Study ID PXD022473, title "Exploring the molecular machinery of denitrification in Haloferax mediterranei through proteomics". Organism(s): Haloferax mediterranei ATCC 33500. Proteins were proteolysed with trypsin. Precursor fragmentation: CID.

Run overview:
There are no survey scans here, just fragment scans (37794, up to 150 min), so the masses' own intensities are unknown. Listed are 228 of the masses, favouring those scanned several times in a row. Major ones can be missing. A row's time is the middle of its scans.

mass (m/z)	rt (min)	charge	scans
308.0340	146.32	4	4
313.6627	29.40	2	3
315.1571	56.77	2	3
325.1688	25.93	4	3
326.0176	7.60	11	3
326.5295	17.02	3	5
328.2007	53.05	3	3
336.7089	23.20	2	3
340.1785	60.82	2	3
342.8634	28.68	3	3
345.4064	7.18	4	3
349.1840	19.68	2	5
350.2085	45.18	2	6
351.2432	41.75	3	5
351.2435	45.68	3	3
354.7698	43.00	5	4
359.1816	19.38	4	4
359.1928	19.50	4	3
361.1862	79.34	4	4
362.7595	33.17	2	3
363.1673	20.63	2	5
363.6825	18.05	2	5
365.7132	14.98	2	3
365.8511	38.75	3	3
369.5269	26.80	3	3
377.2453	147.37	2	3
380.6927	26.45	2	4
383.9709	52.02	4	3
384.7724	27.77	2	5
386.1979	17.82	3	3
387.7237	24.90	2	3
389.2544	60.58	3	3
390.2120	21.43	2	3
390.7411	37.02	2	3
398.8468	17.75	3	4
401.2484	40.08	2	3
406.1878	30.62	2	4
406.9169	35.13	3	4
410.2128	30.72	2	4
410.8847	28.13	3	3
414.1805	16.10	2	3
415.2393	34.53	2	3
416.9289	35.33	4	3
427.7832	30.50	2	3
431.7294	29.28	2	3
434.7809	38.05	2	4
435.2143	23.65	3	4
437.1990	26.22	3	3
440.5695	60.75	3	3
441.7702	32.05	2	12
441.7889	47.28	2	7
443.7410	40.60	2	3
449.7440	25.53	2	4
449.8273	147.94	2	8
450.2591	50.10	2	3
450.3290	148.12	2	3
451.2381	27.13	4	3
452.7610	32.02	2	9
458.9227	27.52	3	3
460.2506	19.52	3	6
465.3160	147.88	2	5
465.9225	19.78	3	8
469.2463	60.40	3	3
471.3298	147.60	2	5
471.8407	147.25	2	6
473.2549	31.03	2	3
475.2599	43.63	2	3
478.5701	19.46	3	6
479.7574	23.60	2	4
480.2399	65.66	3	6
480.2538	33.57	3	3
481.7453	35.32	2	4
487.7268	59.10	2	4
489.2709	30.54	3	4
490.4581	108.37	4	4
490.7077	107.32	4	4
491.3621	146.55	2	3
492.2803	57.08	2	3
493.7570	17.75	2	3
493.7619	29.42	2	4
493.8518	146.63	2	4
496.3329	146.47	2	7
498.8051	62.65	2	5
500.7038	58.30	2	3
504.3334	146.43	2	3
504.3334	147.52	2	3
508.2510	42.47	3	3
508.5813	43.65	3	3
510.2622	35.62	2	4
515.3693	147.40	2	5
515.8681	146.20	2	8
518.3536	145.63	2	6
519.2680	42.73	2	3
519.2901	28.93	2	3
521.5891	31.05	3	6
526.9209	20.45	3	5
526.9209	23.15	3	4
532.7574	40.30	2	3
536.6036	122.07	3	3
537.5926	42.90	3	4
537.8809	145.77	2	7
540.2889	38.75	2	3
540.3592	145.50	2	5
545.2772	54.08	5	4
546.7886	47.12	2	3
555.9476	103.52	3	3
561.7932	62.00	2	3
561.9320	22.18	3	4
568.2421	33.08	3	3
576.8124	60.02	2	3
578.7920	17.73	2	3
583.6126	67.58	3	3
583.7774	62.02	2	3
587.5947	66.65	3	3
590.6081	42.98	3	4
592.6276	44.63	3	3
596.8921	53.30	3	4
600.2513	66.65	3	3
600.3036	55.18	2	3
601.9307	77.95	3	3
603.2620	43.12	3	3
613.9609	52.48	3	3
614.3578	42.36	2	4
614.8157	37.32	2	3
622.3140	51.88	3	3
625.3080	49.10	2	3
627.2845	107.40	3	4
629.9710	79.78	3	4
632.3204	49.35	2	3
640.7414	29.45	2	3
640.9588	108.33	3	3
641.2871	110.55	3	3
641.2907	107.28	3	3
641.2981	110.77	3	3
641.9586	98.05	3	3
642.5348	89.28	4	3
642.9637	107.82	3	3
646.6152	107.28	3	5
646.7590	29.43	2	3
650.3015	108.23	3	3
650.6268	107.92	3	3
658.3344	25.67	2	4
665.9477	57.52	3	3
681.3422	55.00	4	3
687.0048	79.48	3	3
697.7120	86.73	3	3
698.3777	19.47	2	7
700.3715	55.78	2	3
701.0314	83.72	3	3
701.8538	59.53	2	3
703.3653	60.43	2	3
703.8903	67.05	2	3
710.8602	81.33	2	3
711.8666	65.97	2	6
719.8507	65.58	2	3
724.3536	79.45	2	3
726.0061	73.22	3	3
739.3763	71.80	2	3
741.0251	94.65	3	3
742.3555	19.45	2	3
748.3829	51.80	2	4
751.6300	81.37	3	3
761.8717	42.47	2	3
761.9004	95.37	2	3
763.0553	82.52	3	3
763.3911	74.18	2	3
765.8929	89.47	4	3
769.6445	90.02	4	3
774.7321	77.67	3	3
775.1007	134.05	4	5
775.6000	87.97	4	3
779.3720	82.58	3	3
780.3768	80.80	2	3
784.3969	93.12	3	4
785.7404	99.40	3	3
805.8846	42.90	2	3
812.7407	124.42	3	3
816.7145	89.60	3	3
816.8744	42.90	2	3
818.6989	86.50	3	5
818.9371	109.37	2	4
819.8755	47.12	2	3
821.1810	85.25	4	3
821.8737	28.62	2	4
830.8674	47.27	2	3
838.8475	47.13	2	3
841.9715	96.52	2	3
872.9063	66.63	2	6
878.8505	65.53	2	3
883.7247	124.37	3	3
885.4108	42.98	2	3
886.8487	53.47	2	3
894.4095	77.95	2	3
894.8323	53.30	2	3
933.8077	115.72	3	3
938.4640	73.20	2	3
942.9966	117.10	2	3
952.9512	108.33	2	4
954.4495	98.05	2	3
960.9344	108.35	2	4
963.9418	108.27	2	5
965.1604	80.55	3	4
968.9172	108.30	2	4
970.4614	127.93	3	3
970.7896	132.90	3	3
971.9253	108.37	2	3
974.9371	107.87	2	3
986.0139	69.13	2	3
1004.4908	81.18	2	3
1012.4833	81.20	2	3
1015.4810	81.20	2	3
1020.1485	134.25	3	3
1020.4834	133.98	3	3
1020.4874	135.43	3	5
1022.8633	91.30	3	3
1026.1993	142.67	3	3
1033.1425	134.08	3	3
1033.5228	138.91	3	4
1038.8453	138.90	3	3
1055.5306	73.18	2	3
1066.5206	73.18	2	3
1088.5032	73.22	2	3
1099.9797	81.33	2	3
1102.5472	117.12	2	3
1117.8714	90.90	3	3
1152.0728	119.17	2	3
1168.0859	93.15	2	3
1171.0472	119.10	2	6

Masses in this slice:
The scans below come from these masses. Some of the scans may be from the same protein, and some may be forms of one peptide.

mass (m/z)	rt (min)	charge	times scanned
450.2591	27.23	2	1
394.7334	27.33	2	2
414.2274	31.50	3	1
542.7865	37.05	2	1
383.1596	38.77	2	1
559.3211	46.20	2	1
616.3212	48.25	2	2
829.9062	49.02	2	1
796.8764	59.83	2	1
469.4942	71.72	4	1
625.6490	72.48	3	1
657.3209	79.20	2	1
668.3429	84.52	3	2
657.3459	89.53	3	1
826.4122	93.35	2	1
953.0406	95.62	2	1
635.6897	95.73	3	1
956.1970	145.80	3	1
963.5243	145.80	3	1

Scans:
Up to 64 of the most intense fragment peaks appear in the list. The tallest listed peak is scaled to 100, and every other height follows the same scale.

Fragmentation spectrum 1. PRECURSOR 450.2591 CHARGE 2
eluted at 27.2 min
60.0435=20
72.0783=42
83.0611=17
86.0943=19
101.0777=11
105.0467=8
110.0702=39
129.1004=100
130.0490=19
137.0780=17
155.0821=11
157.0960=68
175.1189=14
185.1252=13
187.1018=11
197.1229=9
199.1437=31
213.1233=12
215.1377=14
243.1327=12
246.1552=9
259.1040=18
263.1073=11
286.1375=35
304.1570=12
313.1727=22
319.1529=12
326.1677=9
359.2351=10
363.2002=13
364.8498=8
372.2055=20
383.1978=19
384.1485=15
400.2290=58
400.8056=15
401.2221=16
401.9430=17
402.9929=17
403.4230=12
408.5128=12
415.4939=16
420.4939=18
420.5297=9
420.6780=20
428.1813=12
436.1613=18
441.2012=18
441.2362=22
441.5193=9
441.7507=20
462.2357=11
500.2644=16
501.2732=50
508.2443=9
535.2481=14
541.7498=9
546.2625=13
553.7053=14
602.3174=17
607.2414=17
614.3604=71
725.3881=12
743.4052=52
Matches:
  GVELTPQR (prob. 90%)
Protein: Cation transporter (mnhE, I3R3H2)
Peak annotations: 129.1004 a2+ | 614.3604 y5+ | 157.0960 b2+ | 400.2290 y3+ | 743.4052 y6+ | 501.2732 y4+ | 72.0783 imm V | 286.1375 b3+ | 441.2362 int ELTP | 372.2055 y6++ | 383.1978 y3-NH3+ | 86.0943 imm L/I | 500.2644 b5+ | 175.1189 y1+ | 215.1377 int LT | 363.2002 y6-H2O++ | 725.3881 b7+ | 243.1327 int EL

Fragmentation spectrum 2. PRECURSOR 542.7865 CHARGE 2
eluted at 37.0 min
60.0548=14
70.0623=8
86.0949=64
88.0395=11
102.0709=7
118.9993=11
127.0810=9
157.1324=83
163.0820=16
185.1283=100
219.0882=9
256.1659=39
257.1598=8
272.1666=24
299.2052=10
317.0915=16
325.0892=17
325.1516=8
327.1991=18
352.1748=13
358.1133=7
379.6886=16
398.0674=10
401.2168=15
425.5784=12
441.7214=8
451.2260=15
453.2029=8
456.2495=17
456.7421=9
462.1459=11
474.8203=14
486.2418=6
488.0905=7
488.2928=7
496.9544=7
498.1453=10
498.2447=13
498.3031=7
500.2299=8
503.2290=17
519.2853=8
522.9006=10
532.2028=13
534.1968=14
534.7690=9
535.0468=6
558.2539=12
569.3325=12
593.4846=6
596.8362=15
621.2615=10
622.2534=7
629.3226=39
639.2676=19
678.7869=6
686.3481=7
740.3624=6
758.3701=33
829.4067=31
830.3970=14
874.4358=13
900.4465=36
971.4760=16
Matches:
  LAAAELDEPR (prob. 99%)
Protein: Deoxyribonucleotide triphosphate pyrophosphatase (ham1, I3R617)
Peak annotations: 185.1283 b2+ | 157.1324 a2+ | 86.0949 imm L/I | 629.3226 y5+ | 256.1659 b3+ | 900.4465 y8+ | 758.3701 y6+ | 829.4067 y7+ | 272.1666 y2+ | 327.1991 b4+ | 456.2495 b5+ | 971.4760 y9+ | 379.6886 y6++ | 401.2168 y3+ | 569.3325 b6+ | 88.0395 imm D | 70.0623 imm P | 441.7214 y8-H2O++ | 486.2418 y9++ | 740.3624 y6-H2O+

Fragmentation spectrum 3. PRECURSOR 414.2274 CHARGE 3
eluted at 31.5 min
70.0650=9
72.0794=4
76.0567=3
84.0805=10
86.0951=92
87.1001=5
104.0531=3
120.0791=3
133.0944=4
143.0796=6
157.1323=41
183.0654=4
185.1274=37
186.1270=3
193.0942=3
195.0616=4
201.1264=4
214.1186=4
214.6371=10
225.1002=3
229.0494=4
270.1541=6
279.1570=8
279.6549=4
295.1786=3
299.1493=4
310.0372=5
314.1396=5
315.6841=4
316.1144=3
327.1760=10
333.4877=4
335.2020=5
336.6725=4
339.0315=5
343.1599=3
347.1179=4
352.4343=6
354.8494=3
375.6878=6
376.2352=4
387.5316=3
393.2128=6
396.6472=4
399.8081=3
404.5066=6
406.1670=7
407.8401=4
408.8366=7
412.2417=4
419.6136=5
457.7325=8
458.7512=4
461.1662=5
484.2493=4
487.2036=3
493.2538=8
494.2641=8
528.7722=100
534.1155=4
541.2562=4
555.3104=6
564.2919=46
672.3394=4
Against scan 2, the neutral mass is about 156.10 Da heavier. Recurring here: that scan's b2+. Shifted by that mass, divided by the ion's charge: that scan's y6++ to 457.7325 (y7++ here), y9++ to 564.2919 (y10++ here).
Matches:
  LAAAELDEPRR (prob. 99%)
Protein: Deoxyribonucleotide triphosphate pyrophosphatase (ham1, I3R617)
Peak annotations: 528.7722 y9++ | 86.0951 imm L/I | 564.2919 y10++ | 157.1323 a2+ | 185.1274 b2+ | 214.6371 y3++ | 70.0650 imm P | 493.2538 y8++ | 457.7325 y7++ | 279.1570 y4++ | 393.2128 y6++ | 270.1541 y4-H2O++ | 143.0796 int AA | 87.1001 imm L/I isotope | 214.1186 int AAA | 336.6725 y5++ | 672.3394 y5+ | 484.2493 y8-H2O++ | 487.2036 int ELDE | 343.1599 int AAAE

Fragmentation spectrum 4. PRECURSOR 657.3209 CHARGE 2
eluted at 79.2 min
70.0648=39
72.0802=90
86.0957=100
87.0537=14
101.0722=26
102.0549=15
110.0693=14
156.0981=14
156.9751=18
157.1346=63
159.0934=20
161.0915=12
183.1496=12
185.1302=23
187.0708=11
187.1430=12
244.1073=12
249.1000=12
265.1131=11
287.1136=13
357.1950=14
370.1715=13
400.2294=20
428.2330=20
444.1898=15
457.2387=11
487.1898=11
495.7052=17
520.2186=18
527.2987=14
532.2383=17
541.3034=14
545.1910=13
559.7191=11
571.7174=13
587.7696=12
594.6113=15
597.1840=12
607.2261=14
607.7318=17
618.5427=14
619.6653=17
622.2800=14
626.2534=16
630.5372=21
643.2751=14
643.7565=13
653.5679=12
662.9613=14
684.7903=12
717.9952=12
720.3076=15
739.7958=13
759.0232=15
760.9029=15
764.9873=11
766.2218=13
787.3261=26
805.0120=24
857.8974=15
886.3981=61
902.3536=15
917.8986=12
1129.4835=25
Matches:
  ALGWVLEEEHM (prob. 90%)
Protein: Uncharacterized protein (HFX_2861, I3R8H1)
Peak annotations: 86.0957 imm L/I | 72.0802 imm V | 157.1346 a2+ | 886.3981 y7+ | 787.3261 y6+ | 1129.4835 y9+ | 185.1302 b2+ | 159.0934 imm W | 428.2330 b4+ | 102.0549 imm E | 110.0693 imm H | 357.1950 int LGW | 527.2987 b5+ | 287.1136 y2+

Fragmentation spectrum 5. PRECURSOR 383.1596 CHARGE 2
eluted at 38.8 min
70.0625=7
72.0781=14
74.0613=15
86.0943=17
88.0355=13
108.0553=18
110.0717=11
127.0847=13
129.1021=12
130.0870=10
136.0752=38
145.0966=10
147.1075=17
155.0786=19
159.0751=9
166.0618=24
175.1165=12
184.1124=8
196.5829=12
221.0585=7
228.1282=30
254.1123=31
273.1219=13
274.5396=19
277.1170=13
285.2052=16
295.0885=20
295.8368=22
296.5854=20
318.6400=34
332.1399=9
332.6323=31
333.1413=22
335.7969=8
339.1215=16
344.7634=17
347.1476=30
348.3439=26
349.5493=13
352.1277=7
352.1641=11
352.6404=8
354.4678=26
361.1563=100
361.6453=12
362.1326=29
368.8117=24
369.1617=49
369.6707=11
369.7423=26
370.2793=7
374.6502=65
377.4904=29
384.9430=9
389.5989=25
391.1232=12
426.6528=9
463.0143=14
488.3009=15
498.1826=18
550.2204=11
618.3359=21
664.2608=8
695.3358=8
Matches: none found

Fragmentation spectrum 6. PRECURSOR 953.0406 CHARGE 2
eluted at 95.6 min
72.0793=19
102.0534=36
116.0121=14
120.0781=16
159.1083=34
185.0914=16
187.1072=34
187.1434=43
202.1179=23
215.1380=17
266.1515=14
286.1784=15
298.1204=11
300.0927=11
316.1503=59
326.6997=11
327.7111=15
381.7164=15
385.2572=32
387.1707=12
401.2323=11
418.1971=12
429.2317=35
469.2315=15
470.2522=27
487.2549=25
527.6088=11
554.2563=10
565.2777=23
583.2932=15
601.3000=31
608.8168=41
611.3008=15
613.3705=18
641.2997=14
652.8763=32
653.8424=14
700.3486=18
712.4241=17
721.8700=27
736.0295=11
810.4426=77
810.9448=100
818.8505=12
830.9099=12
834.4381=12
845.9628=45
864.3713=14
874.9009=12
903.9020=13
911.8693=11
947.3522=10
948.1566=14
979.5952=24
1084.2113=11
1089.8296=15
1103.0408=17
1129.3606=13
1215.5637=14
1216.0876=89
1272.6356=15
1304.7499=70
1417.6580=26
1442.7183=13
Matches:
  TLAPSMPIDPAVVEVPLR (prob. 90%)
Protein: Cation transporter (mnhE, I3R3H2)
Peak annotations: 810.9448 y15++ isotope | 810.4426 y15++ | 1304.7499 y12+ | 845.9628 y16++ | 187.1434 a2+ | 102.0534 imm E | 385.2572 y3+ | 652.8763 y12++ | 601.3000 b6+ | 470.2522 b5+ | 979.5952 y9+ | 72.0793 imm V | 613.3705 y5+ | 712.4241 y6+ | 215.1380 b2+ | 286.1784 b3+ | 583.2932 b6-H2O+ | 387.1707 int APSM

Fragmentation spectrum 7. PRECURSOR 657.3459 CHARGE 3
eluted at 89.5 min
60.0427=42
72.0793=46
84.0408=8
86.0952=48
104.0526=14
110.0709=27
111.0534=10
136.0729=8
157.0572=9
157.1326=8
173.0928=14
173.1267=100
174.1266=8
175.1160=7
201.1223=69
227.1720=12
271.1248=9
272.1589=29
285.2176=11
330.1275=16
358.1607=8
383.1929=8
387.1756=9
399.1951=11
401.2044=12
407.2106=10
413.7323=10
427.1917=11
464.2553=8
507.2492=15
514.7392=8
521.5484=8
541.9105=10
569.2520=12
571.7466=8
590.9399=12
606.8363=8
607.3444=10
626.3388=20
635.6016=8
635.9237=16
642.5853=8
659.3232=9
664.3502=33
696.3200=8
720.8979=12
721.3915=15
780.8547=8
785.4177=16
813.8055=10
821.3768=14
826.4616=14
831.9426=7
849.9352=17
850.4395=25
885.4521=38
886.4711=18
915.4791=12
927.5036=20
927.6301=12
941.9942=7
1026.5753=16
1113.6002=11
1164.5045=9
Matches:
  SLAEELDVSVTTVSNHLR (prob. 99%)
Protein: AsnC family transcriptional regulator (lrp, I3R177)
Peak annotations: 173.1267 a2+ | 201.1223 b2+ | 86.0952 imm L/I | 72.0793 imm V | 885.4521 y16++ | 664.3502 y12++ | 272.1589 b3+ | 110.0709 imm H | 850.4395 y15++ isotope | 927.5036 y8+ | 626.3388 y5+ | 849.9352 y15++ | 785.4177 y14++ | 330.1275 int AEE | 1026.5753 y9+ | 826.4616 y7+ | 720.8979 y13++ | 401.2044 b4+ | 1113.6002 y10+ | 413.7323 y7++ | 606.8363 y11++ | 358.1607 int ELD | 383.1929 b4-H2O+ | 464.2553 y8++ | 175.1160 y1+ | 941.9942 y17++

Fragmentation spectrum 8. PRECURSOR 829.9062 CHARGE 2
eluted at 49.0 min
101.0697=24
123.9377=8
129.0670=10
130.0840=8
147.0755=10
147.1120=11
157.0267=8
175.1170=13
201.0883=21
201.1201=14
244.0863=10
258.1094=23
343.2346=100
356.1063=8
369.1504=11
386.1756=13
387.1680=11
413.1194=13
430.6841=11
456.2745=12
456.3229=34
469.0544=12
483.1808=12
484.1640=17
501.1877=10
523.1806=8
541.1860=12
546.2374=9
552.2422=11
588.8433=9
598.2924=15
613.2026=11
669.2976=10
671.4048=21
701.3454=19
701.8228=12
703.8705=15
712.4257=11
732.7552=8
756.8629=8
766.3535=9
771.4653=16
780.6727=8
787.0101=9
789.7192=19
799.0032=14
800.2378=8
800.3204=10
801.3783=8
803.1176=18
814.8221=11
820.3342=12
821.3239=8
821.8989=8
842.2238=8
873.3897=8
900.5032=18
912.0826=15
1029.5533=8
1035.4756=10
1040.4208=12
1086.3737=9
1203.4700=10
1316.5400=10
Matches:
  GAEQDEEETDVLPVK (prob. 90%)
Protein: Deoxyribonucleotide triphosphate pyrophosphatase (ham1, I3R617)
Peak annotations: 343.2346 y3+ | 456.3229 y4+ | 101.0697 a2+ | 258.1094 b3+ | 201.0883 int AE | 701.3454 y12++ | 900.5032 y8+ | 484.1640 b5-NH3+ | 771.4653 y7+ | 483.1808 b5-H2O+ | 147.1120 y1+ | 613.2026 b6-NH3+ | 129.0670 b2+ | 501.1877 b5+ | 1203.4700 b11+ | 1316.5400 b12+ | 1086.3737 b10-H2O+ | 130.0840 y1-NH3+ | 756.8629 y13-H2O++ | 1029.5533 y9+ | 801.3783 y14++

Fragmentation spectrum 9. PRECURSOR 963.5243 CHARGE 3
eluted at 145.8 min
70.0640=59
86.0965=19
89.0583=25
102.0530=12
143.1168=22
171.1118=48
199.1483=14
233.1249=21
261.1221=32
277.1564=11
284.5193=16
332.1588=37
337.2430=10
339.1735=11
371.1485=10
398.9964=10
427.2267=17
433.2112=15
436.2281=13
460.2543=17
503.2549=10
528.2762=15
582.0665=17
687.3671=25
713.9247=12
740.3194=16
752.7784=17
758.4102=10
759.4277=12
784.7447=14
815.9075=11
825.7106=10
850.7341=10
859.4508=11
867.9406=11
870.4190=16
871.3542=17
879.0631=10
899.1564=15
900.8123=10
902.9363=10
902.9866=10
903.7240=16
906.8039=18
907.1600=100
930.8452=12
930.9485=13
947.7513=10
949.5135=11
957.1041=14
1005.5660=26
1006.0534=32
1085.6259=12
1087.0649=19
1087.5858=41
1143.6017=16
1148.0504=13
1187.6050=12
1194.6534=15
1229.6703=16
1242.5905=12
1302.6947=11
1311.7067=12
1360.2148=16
Matches:
  VAPYATLYLLTFLWELLTANIDVAR plus a sodium ion in place of a proton (+21.982 Da), site not determined (prob. 40%)
Protein: Cation transporter (mnhE, I3R3H2), if the peptide is right
Peak annotations: 70.0640 imm P | 171.1118 b2+ | 332.1588 int APY | 1005.5660 y17++ | 687.3671 y6+ | 143.1168 a2+ | 86.0965 imm L/I | 1087.0649 y18++ | 460.2543 y4+ | 1143.6017 y19++ | 1229.6703 y21++ | 1085.6259 y10+ | 1302.6947 y22-NH3++ | 859.4508 y8+ | 758.4102 y7+

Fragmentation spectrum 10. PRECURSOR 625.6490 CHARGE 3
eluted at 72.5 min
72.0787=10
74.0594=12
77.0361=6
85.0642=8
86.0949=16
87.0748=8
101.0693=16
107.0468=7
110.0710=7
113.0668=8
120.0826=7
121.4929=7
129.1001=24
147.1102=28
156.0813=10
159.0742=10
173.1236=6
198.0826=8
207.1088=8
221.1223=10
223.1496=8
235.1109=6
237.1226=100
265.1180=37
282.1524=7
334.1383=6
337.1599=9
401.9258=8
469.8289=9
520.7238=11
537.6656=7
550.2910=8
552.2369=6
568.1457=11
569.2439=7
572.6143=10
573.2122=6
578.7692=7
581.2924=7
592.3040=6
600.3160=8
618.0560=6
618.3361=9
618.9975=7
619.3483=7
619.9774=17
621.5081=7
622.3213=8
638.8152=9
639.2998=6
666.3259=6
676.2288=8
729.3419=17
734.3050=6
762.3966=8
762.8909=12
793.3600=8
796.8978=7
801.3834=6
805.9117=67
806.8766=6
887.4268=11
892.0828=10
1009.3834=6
Matches:
  TYSFEHLEHIAETAVK (prob. 90%)
Protein: Tryptophanase (tnaA, I3R0J3)
Peak annotations: 237.1226 a2+ | 805.9117 y14++ | 265.1180 b2+ | 147.1102 y1+ | 129.1001 y1-H2O+ | 729.3419 b12++ | 619.9774 precursor-NH3+++ | 86.0949 imm L/I | 74.0594 y1++ | 887.4268 y15++ | 72.0787 imm V | 618.3361 y6+ | 762.3966 y13++ | 110.0710 imm H | 796.8978 y14-H2O++ | 120.0826 imm F | 334.1383 b3-H2O+

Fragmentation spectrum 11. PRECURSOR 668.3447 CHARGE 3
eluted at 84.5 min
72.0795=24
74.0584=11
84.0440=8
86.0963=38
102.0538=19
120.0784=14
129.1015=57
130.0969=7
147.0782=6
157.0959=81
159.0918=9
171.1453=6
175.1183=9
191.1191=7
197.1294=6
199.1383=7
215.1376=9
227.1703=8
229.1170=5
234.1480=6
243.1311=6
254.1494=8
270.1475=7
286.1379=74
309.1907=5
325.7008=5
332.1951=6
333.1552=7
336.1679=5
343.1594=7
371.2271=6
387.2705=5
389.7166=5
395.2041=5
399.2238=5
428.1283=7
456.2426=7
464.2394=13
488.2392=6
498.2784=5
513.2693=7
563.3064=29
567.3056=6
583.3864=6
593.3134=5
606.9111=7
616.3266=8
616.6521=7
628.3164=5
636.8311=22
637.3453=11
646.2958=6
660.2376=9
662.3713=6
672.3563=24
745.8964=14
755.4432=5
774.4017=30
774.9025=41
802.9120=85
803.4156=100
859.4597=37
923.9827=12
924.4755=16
Matches:
  GVELGGFAFPGTDRPDLVR (prob. 90%)
Protein: Tryptophanase (tnaA, I3R0J3)
Peak annotations: 803.4156 y15++ isotope | 802.9120 y15++ | 157.0959 b2+ | 286.1379 b3+ | 129.1015 a2+ | 774.9025 y14++ isotope | 86.0963 imm L/I | 859.4597 y16++ | 774.4017 y14++ | 563.3064 y10++ | 672.3563 y12++ | 72.0795 imm V | 636.8311 y11++ | 102.0538 imm E | 745.8964 y13++ | 120.0784 imm F | 923.9827 y17++ | 175.1183 y1+ | 84.0440 imm E-H2O | 456.2426 b5+ | 333.1552 int GGFA | 513.2693 b6+ | 371.2271 a4+ | 387.2705 y3+ | 755.4432 y6+ | 399.2238 b4+ | 229.1170 int VE | 628.3164 y11-NH3++

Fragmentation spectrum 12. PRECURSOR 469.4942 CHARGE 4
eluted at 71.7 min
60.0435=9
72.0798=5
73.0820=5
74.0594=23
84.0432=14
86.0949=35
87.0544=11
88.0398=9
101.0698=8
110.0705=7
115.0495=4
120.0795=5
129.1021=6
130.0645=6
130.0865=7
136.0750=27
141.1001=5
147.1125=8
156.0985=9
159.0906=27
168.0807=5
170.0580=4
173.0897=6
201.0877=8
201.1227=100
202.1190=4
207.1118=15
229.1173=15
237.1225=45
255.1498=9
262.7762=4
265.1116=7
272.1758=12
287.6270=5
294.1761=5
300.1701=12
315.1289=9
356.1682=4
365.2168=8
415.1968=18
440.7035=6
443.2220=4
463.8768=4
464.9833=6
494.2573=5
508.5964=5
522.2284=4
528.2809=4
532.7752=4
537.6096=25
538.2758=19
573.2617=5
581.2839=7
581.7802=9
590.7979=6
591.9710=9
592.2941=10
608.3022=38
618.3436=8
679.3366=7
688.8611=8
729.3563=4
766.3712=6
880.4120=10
The same neutral mass as scan 10, in a different charge state. The peaks in common include scan 10's y1+, y1++ and y6+.
Matches:
  TYSFEHLEHIAETAVK (prob. 90%)
Protein: Tryptophanase (tnaA, I3R0J3)
Peak annotations: 201.1227 y4-NH3++ | 237.1225 a2+ | 86.0949 imm L/I | 136.0750 imm Y | 537.6096 y14+++ | 74.0594 y1++ | 84.0432 imm E-H2O | 60.0435 imm S | 618.3436 y6+ | 147.1125 y1+ | 688.8611 y12++ | 201.0877 int AE | 110.0705 imm H | 130.0865 y1-NH3+ | 129.1021 y1-H2O+ | 464.9833 precursor-H2O++++ | 120.0795 imm F | 72.0798 imm V | 508.5964 y13+++
Likely co-fragmented peptide: DIWLNSANEAFK [z=3] - 229.1173 b2+ | 365.2168 y3+ | 415.1968 b3+ | 494.2573 y4+ | 528.2809 b4+ | 608.3022 y5+ | 679.3366 y6+ | 729.3563 b6+ | 766.3712 y7+ | 880.4120 y8+

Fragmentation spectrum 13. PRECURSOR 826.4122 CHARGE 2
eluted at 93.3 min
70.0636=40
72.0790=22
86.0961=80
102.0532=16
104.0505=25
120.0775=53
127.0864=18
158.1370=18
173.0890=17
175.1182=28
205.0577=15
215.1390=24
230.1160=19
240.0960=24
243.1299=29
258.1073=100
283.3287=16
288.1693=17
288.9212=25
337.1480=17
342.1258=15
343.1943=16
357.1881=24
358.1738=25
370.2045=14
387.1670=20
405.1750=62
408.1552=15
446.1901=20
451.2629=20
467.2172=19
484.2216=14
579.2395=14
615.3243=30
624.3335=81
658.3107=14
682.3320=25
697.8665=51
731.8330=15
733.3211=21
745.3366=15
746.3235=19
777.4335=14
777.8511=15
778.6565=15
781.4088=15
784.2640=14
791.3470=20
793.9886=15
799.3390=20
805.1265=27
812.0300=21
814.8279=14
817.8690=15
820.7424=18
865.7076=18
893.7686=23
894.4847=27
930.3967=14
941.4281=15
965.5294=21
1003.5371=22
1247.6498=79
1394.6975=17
Matches:
  EQFPGQALVC(+57.02)ALYR (prob. 90%)
Protein: Tryptophanase (tnaA, I3R0J3)
Peak annotations: 258.1073 b2+ | 624.3335 y11++ | 86.0961 imm L/I | 1247.6498 y11+ | 405.1750 b3+ | 697.8665 y12++ | 70.0636 imm P | 175.1182 y1+ | 894.4847 y7+ | 682.3320 y5+ | 240.0960 b2-H2O+ | 72.0790 imm V | 965.5294 y8+ | 451.2629 y3+ | 387.1670 b3-H2O+ | 230.1160 a2+ | 1394.6975 y12+ | 102.0532 a1+ | 781.4088 y6+ | 484.2216 b4-H2O+ | 370.2045 int GQAL

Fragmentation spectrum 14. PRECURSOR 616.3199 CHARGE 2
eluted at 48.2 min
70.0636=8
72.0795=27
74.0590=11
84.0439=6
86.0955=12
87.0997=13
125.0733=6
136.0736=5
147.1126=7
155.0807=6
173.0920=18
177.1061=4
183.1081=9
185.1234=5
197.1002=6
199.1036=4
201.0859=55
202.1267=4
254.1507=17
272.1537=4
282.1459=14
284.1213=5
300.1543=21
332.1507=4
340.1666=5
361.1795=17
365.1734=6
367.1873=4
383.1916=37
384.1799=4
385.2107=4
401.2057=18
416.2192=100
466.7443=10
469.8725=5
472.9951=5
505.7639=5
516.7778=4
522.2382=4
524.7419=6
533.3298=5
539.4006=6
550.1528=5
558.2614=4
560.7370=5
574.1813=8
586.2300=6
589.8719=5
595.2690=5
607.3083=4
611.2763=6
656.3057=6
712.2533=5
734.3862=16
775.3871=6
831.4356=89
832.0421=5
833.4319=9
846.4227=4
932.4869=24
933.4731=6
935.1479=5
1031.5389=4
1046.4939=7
Matches:
  EAVTPPYIGER (prob. 99%)
Protein: Tryptophanase (tnaA, I3R0J3)
Peak annotations: 416.2192 y7++ | 831.4356 y7+ | 201.0859 b2+ | 383.1916 b4-H2O+ | 72.0795 imm V | 932.4869 y8+ | 300.1543 b3+ | 401.2057 b4+ | 173.0920 a2+ | 361.1795 y3+ | 734.3862 y6+ | 282.1459 b3-H2O+ | 86.0955 imm L/I | 74.0590 imm T | 466.7443 y8++ | 70.0636 imm P | 84.0439 imm E-H2O | 136.0736 imm Y | 607.3083 precursor-H2O++ | 1031.5389 y9+

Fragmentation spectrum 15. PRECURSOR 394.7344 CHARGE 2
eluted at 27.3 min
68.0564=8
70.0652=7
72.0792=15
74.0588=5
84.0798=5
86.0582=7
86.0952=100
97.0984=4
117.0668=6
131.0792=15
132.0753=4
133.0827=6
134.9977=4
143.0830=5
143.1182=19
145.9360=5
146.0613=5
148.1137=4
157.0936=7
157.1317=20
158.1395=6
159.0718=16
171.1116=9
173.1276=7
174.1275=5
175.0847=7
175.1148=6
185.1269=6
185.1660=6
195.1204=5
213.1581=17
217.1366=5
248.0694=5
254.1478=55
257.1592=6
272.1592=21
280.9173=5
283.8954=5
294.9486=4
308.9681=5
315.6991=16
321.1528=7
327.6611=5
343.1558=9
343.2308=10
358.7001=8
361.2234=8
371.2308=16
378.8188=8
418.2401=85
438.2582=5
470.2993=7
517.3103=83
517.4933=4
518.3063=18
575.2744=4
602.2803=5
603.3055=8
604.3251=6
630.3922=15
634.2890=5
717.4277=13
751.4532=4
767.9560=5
Matches:
  ASIVGSVR (prob. 99%)
Protein: Cation transporter (mnhE, I3R3H2)
Peak annotations: 86.0952 imm L/I | 418.2401 y4+ | 517.3103 y5+ | 254.1478 b3-H2O+ | 272.1592 b3+ | 213.1581 int IV | 371.2308 b4+ | 315.6991 y6++ | 72.0792 imm V | 630.3922 y6+ | 131.0792 a2+ | 717.4277 y7+ | 361.2234 y3+ | 185.1660 int IV-CO | 257.1592 y2-NH3+

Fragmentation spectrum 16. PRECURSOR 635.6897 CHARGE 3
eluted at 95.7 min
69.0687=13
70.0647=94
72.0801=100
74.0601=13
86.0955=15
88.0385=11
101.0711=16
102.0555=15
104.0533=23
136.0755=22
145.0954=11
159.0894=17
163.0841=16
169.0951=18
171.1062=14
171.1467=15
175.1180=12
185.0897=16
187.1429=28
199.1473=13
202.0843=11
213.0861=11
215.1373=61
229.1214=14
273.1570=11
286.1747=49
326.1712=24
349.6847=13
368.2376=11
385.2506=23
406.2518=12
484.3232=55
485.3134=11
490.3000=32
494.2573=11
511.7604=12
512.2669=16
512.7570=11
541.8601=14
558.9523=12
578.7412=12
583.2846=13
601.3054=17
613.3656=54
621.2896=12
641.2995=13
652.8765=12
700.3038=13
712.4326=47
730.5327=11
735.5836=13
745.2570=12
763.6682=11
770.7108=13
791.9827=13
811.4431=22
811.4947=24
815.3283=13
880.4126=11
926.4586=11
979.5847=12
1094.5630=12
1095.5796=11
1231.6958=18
Same neutral mass as scan 6, at another charge and at about the same time. Shared peaks include scan 6's b2+, b3+, b6+, y3+, y5+, y6+, y9+ and y12++.
Matches:
  TLAPSMPIDPAVVEVPLR (prob. 99%)
Protein: Cation transporter (mnhE, I3R3H2)
Peak annotations: 72.0801 imm V | 70.0647 imm P | 215.1373 b2+ | 484.3232 y4+ | 613.3656 y5+ | 286.1747 b3+ | 712.4326 y6+ | 490.3000 y9++ | 187.1429 a2+ | 811.4947 y7+ | 326.1712 int PID | 104.0533 imm M | 385.2506 y3+ | 811.4431 b8+ | 169.0951 int AP | 601.3054 b6+ | 185.0897 int PS | 86.0955 imm L/I | 102.0555 imm E | 583.2846 b6-H2O+ | 74.0601 a1+ | 979.5847 y9+ | 1094.5630 b11+ | 406.2518 y7++ | 652.8765 y12++ | 175.1180 y1+ | 88.0385 imm D | 494.2573 int PIDPA | 926.4586 b9+ | 213.0861 int DP

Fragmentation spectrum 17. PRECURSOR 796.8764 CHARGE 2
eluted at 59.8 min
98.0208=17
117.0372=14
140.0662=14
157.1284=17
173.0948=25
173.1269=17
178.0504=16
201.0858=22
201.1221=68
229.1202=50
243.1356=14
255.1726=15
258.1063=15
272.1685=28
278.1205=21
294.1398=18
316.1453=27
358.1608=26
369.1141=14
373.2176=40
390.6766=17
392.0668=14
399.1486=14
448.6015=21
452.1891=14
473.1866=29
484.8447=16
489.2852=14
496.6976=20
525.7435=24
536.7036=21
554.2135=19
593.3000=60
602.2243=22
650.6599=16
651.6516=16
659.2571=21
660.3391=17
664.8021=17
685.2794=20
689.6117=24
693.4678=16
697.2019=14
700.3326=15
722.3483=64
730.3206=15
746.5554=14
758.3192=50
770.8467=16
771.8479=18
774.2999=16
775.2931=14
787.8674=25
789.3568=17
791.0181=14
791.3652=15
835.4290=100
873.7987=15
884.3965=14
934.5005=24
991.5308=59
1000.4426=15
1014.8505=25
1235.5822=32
Matches:
  DLEDEGVIEGYTPR (prob. 99%)
Protein: AsnC family transcriptional regulator (lrp, I3R177)
Peak annotations: 835.4290 y7+ | 201.1221 a2+ | 722.3483 y6+ | 593.3000 y5+ | 991.5308 y9+ | 229.1202 b2+ | 758.3192 b7+ | 373.2176 y3+ | 1235.5822 y11+ | 473.1866 b4+ | 272.1685 y2+ | 358.1608 b3+ | 787.8674 precursor-H2O++ | 934.5005 y8+ | 602.2243 b5+ | 659.2571 b6+ | 730.3206 a7+ | 1000.4426 b9+ | 243.1356 int LE

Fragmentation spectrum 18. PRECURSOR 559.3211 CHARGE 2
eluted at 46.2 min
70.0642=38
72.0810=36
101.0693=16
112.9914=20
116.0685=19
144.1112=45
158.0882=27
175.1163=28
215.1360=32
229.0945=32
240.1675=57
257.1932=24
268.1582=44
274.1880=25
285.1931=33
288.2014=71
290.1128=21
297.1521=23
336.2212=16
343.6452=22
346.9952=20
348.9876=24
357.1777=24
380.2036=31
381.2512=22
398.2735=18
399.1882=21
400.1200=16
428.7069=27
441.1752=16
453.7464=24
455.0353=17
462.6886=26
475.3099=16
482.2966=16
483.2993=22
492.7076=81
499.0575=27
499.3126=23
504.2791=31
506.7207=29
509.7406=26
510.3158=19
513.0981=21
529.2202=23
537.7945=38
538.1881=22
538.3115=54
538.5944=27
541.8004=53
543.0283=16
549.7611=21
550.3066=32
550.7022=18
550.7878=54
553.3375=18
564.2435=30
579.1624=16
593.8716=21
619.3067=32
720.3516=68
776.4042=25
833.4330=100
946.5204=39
Matches:
  K(+43.01)LLTDTDIR (prob. 85%)
Protein: AsnC family transcriptional regulator (lrp, I3R177)
Peak annotations: 833.4330 y7+ | 288.2014 y2+ | 720.3516 y6+ | 144.1112 a1+ | 946.5204 y8+ | 285.1931 b2+ | 550.3066 precursor-H2O++ | 619.3067 y5+ | 504.2791 y4+ | 175.1163 y1+ | 257.1932 a2+ | 381.2512 b3-NH3+ | 398.2735 b3+ | 482.2966 b4-NH3+

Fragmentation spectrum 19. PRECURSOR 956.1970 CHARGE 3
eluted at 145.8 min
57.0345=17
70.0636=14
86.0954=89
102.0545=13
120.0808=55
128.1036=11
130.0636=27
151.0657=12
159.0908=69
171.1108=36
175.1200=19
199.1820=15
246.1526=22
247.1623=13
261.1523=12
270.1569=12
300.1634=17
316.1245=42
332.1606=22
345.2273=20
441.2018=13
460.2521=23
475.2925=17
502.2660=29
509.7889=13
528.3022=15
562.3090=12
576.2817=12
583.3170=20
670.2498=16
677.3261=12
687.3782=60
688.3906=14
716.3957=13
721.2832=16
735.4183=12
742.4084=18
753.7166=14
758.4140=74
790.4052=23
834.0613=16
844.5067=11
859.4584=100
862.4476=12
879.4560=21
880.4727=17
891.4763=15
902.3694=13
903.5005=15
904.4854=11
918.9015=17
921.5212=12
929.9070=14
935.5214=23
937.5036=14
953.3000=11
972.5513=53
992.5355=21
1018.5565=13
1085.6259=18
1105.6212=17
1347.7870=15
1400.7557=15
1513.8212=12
Matches:
  VAPYATLYLLTFLWELLTANIDVAR (prob. 99%)
Protein: Cation transporter (mnhE, I3R3H2)
Peak annotations: 859.4584 y8+ | 86.0954 imm L/I | 758.4140 y7+ | 159.0908 imm W | 687.3782 y6+ | 120.0808 imm F | 972.5513 y9+ | 171.1108 b2+ | 502.2660 b5+ | 460.2521 y4+ | 332.1606 int APY | 246.1526 y2+ | 879.4560 b8+ | 992.5355 b9+ | 345.2273 y3+ | 175.1200 y1+ | 1085.6259 y10+ | 475.2925 int LLTF | 1105.6212 b10+ | 1400.7557 y12+ | 70.0636 imm P | 716.3957 b7+ | 102.0545 imm E | 576.2817 int FLWE | 1513.8212 y13+

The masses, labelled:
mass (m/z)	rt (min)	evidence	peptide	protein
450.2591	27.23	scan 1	GVELTPQR	mnhE
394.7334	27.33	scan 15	ASIVGSVR	mnhE
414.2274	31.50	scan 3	LAAAELDEPRR	ham1
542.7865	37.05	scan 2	LAAAELDEPR	ham1
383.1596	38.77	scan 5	unassigned	-
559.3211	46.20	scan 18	K(+43.01)LLTDTDIR	lrp
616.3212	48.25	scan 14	EAVTPPYIGER	tnaA
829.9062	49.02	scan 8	GAEQDEEETDVLPVK	ham1
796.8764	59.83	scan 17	DLEDEGVIEGYTPR	lrp
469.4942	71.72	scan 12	TYSFEHLEHIAETAVK	tnaA
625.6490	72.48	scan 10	TYSFEHLEHIAETAVK	tnaA
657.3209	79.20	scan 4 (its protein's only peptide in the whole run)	ALGWVLEEEHM	Uncharacterized protein (I3R8H1) (rests on one peptide)
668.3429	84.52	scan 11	GVELGGFAFPGTDRPDLVR	tnaA
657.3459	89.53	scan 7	SLAEELDVSVTTVSNHLR	lrp
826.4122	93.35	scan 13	EQFPGQALVC(+57.02)ALYR	tnaA
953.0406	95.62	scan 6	TLAPSMPIDPAVVEVPLR	mnhE
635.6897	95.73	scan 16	TLAPSMPIDPAVVEVPLR	mnhE
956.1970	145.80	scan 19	VAPYATLYLLTFLWELLTANIDVAR	mnhE
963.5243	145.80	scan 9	VAPYATLYLLTFLWELLTANIDVAR plus a sodium ion in place of a proton (+21.982 Da), site not determined (only a guess)	mnhE, if the peptide is right

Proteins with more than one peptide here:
- Scans 1, 6, 15, 16 and 19: 4 peptides of Cation transporter (mnhE, I3R3H2). These scans cover residues 21-28, 55-87 and 89-106 of its 198 residues. Scan 9 may belong here too.
- Scans 2, 3 and 8: 3 peptides of Deoxyribonucleotide triphosphate pyrophosphatase (ham1, I3R617). These scans cover residues 92-102 and 136-150 of its 212 residues.
- Scans 7, 17 and 18: 3 peptides of AsnC family transcriptional regulator (lrp, I3R177). These scans cover residues 24-55 and 121-129 of its 152 residues.
- Scans 10, 11, 12, 13 and 14: 4 peptides of Tryptophanase (tnaA, I3R0J3). These scans cover residues 304-314, 355-368, 374-392 and 399-414 of its 448 residues.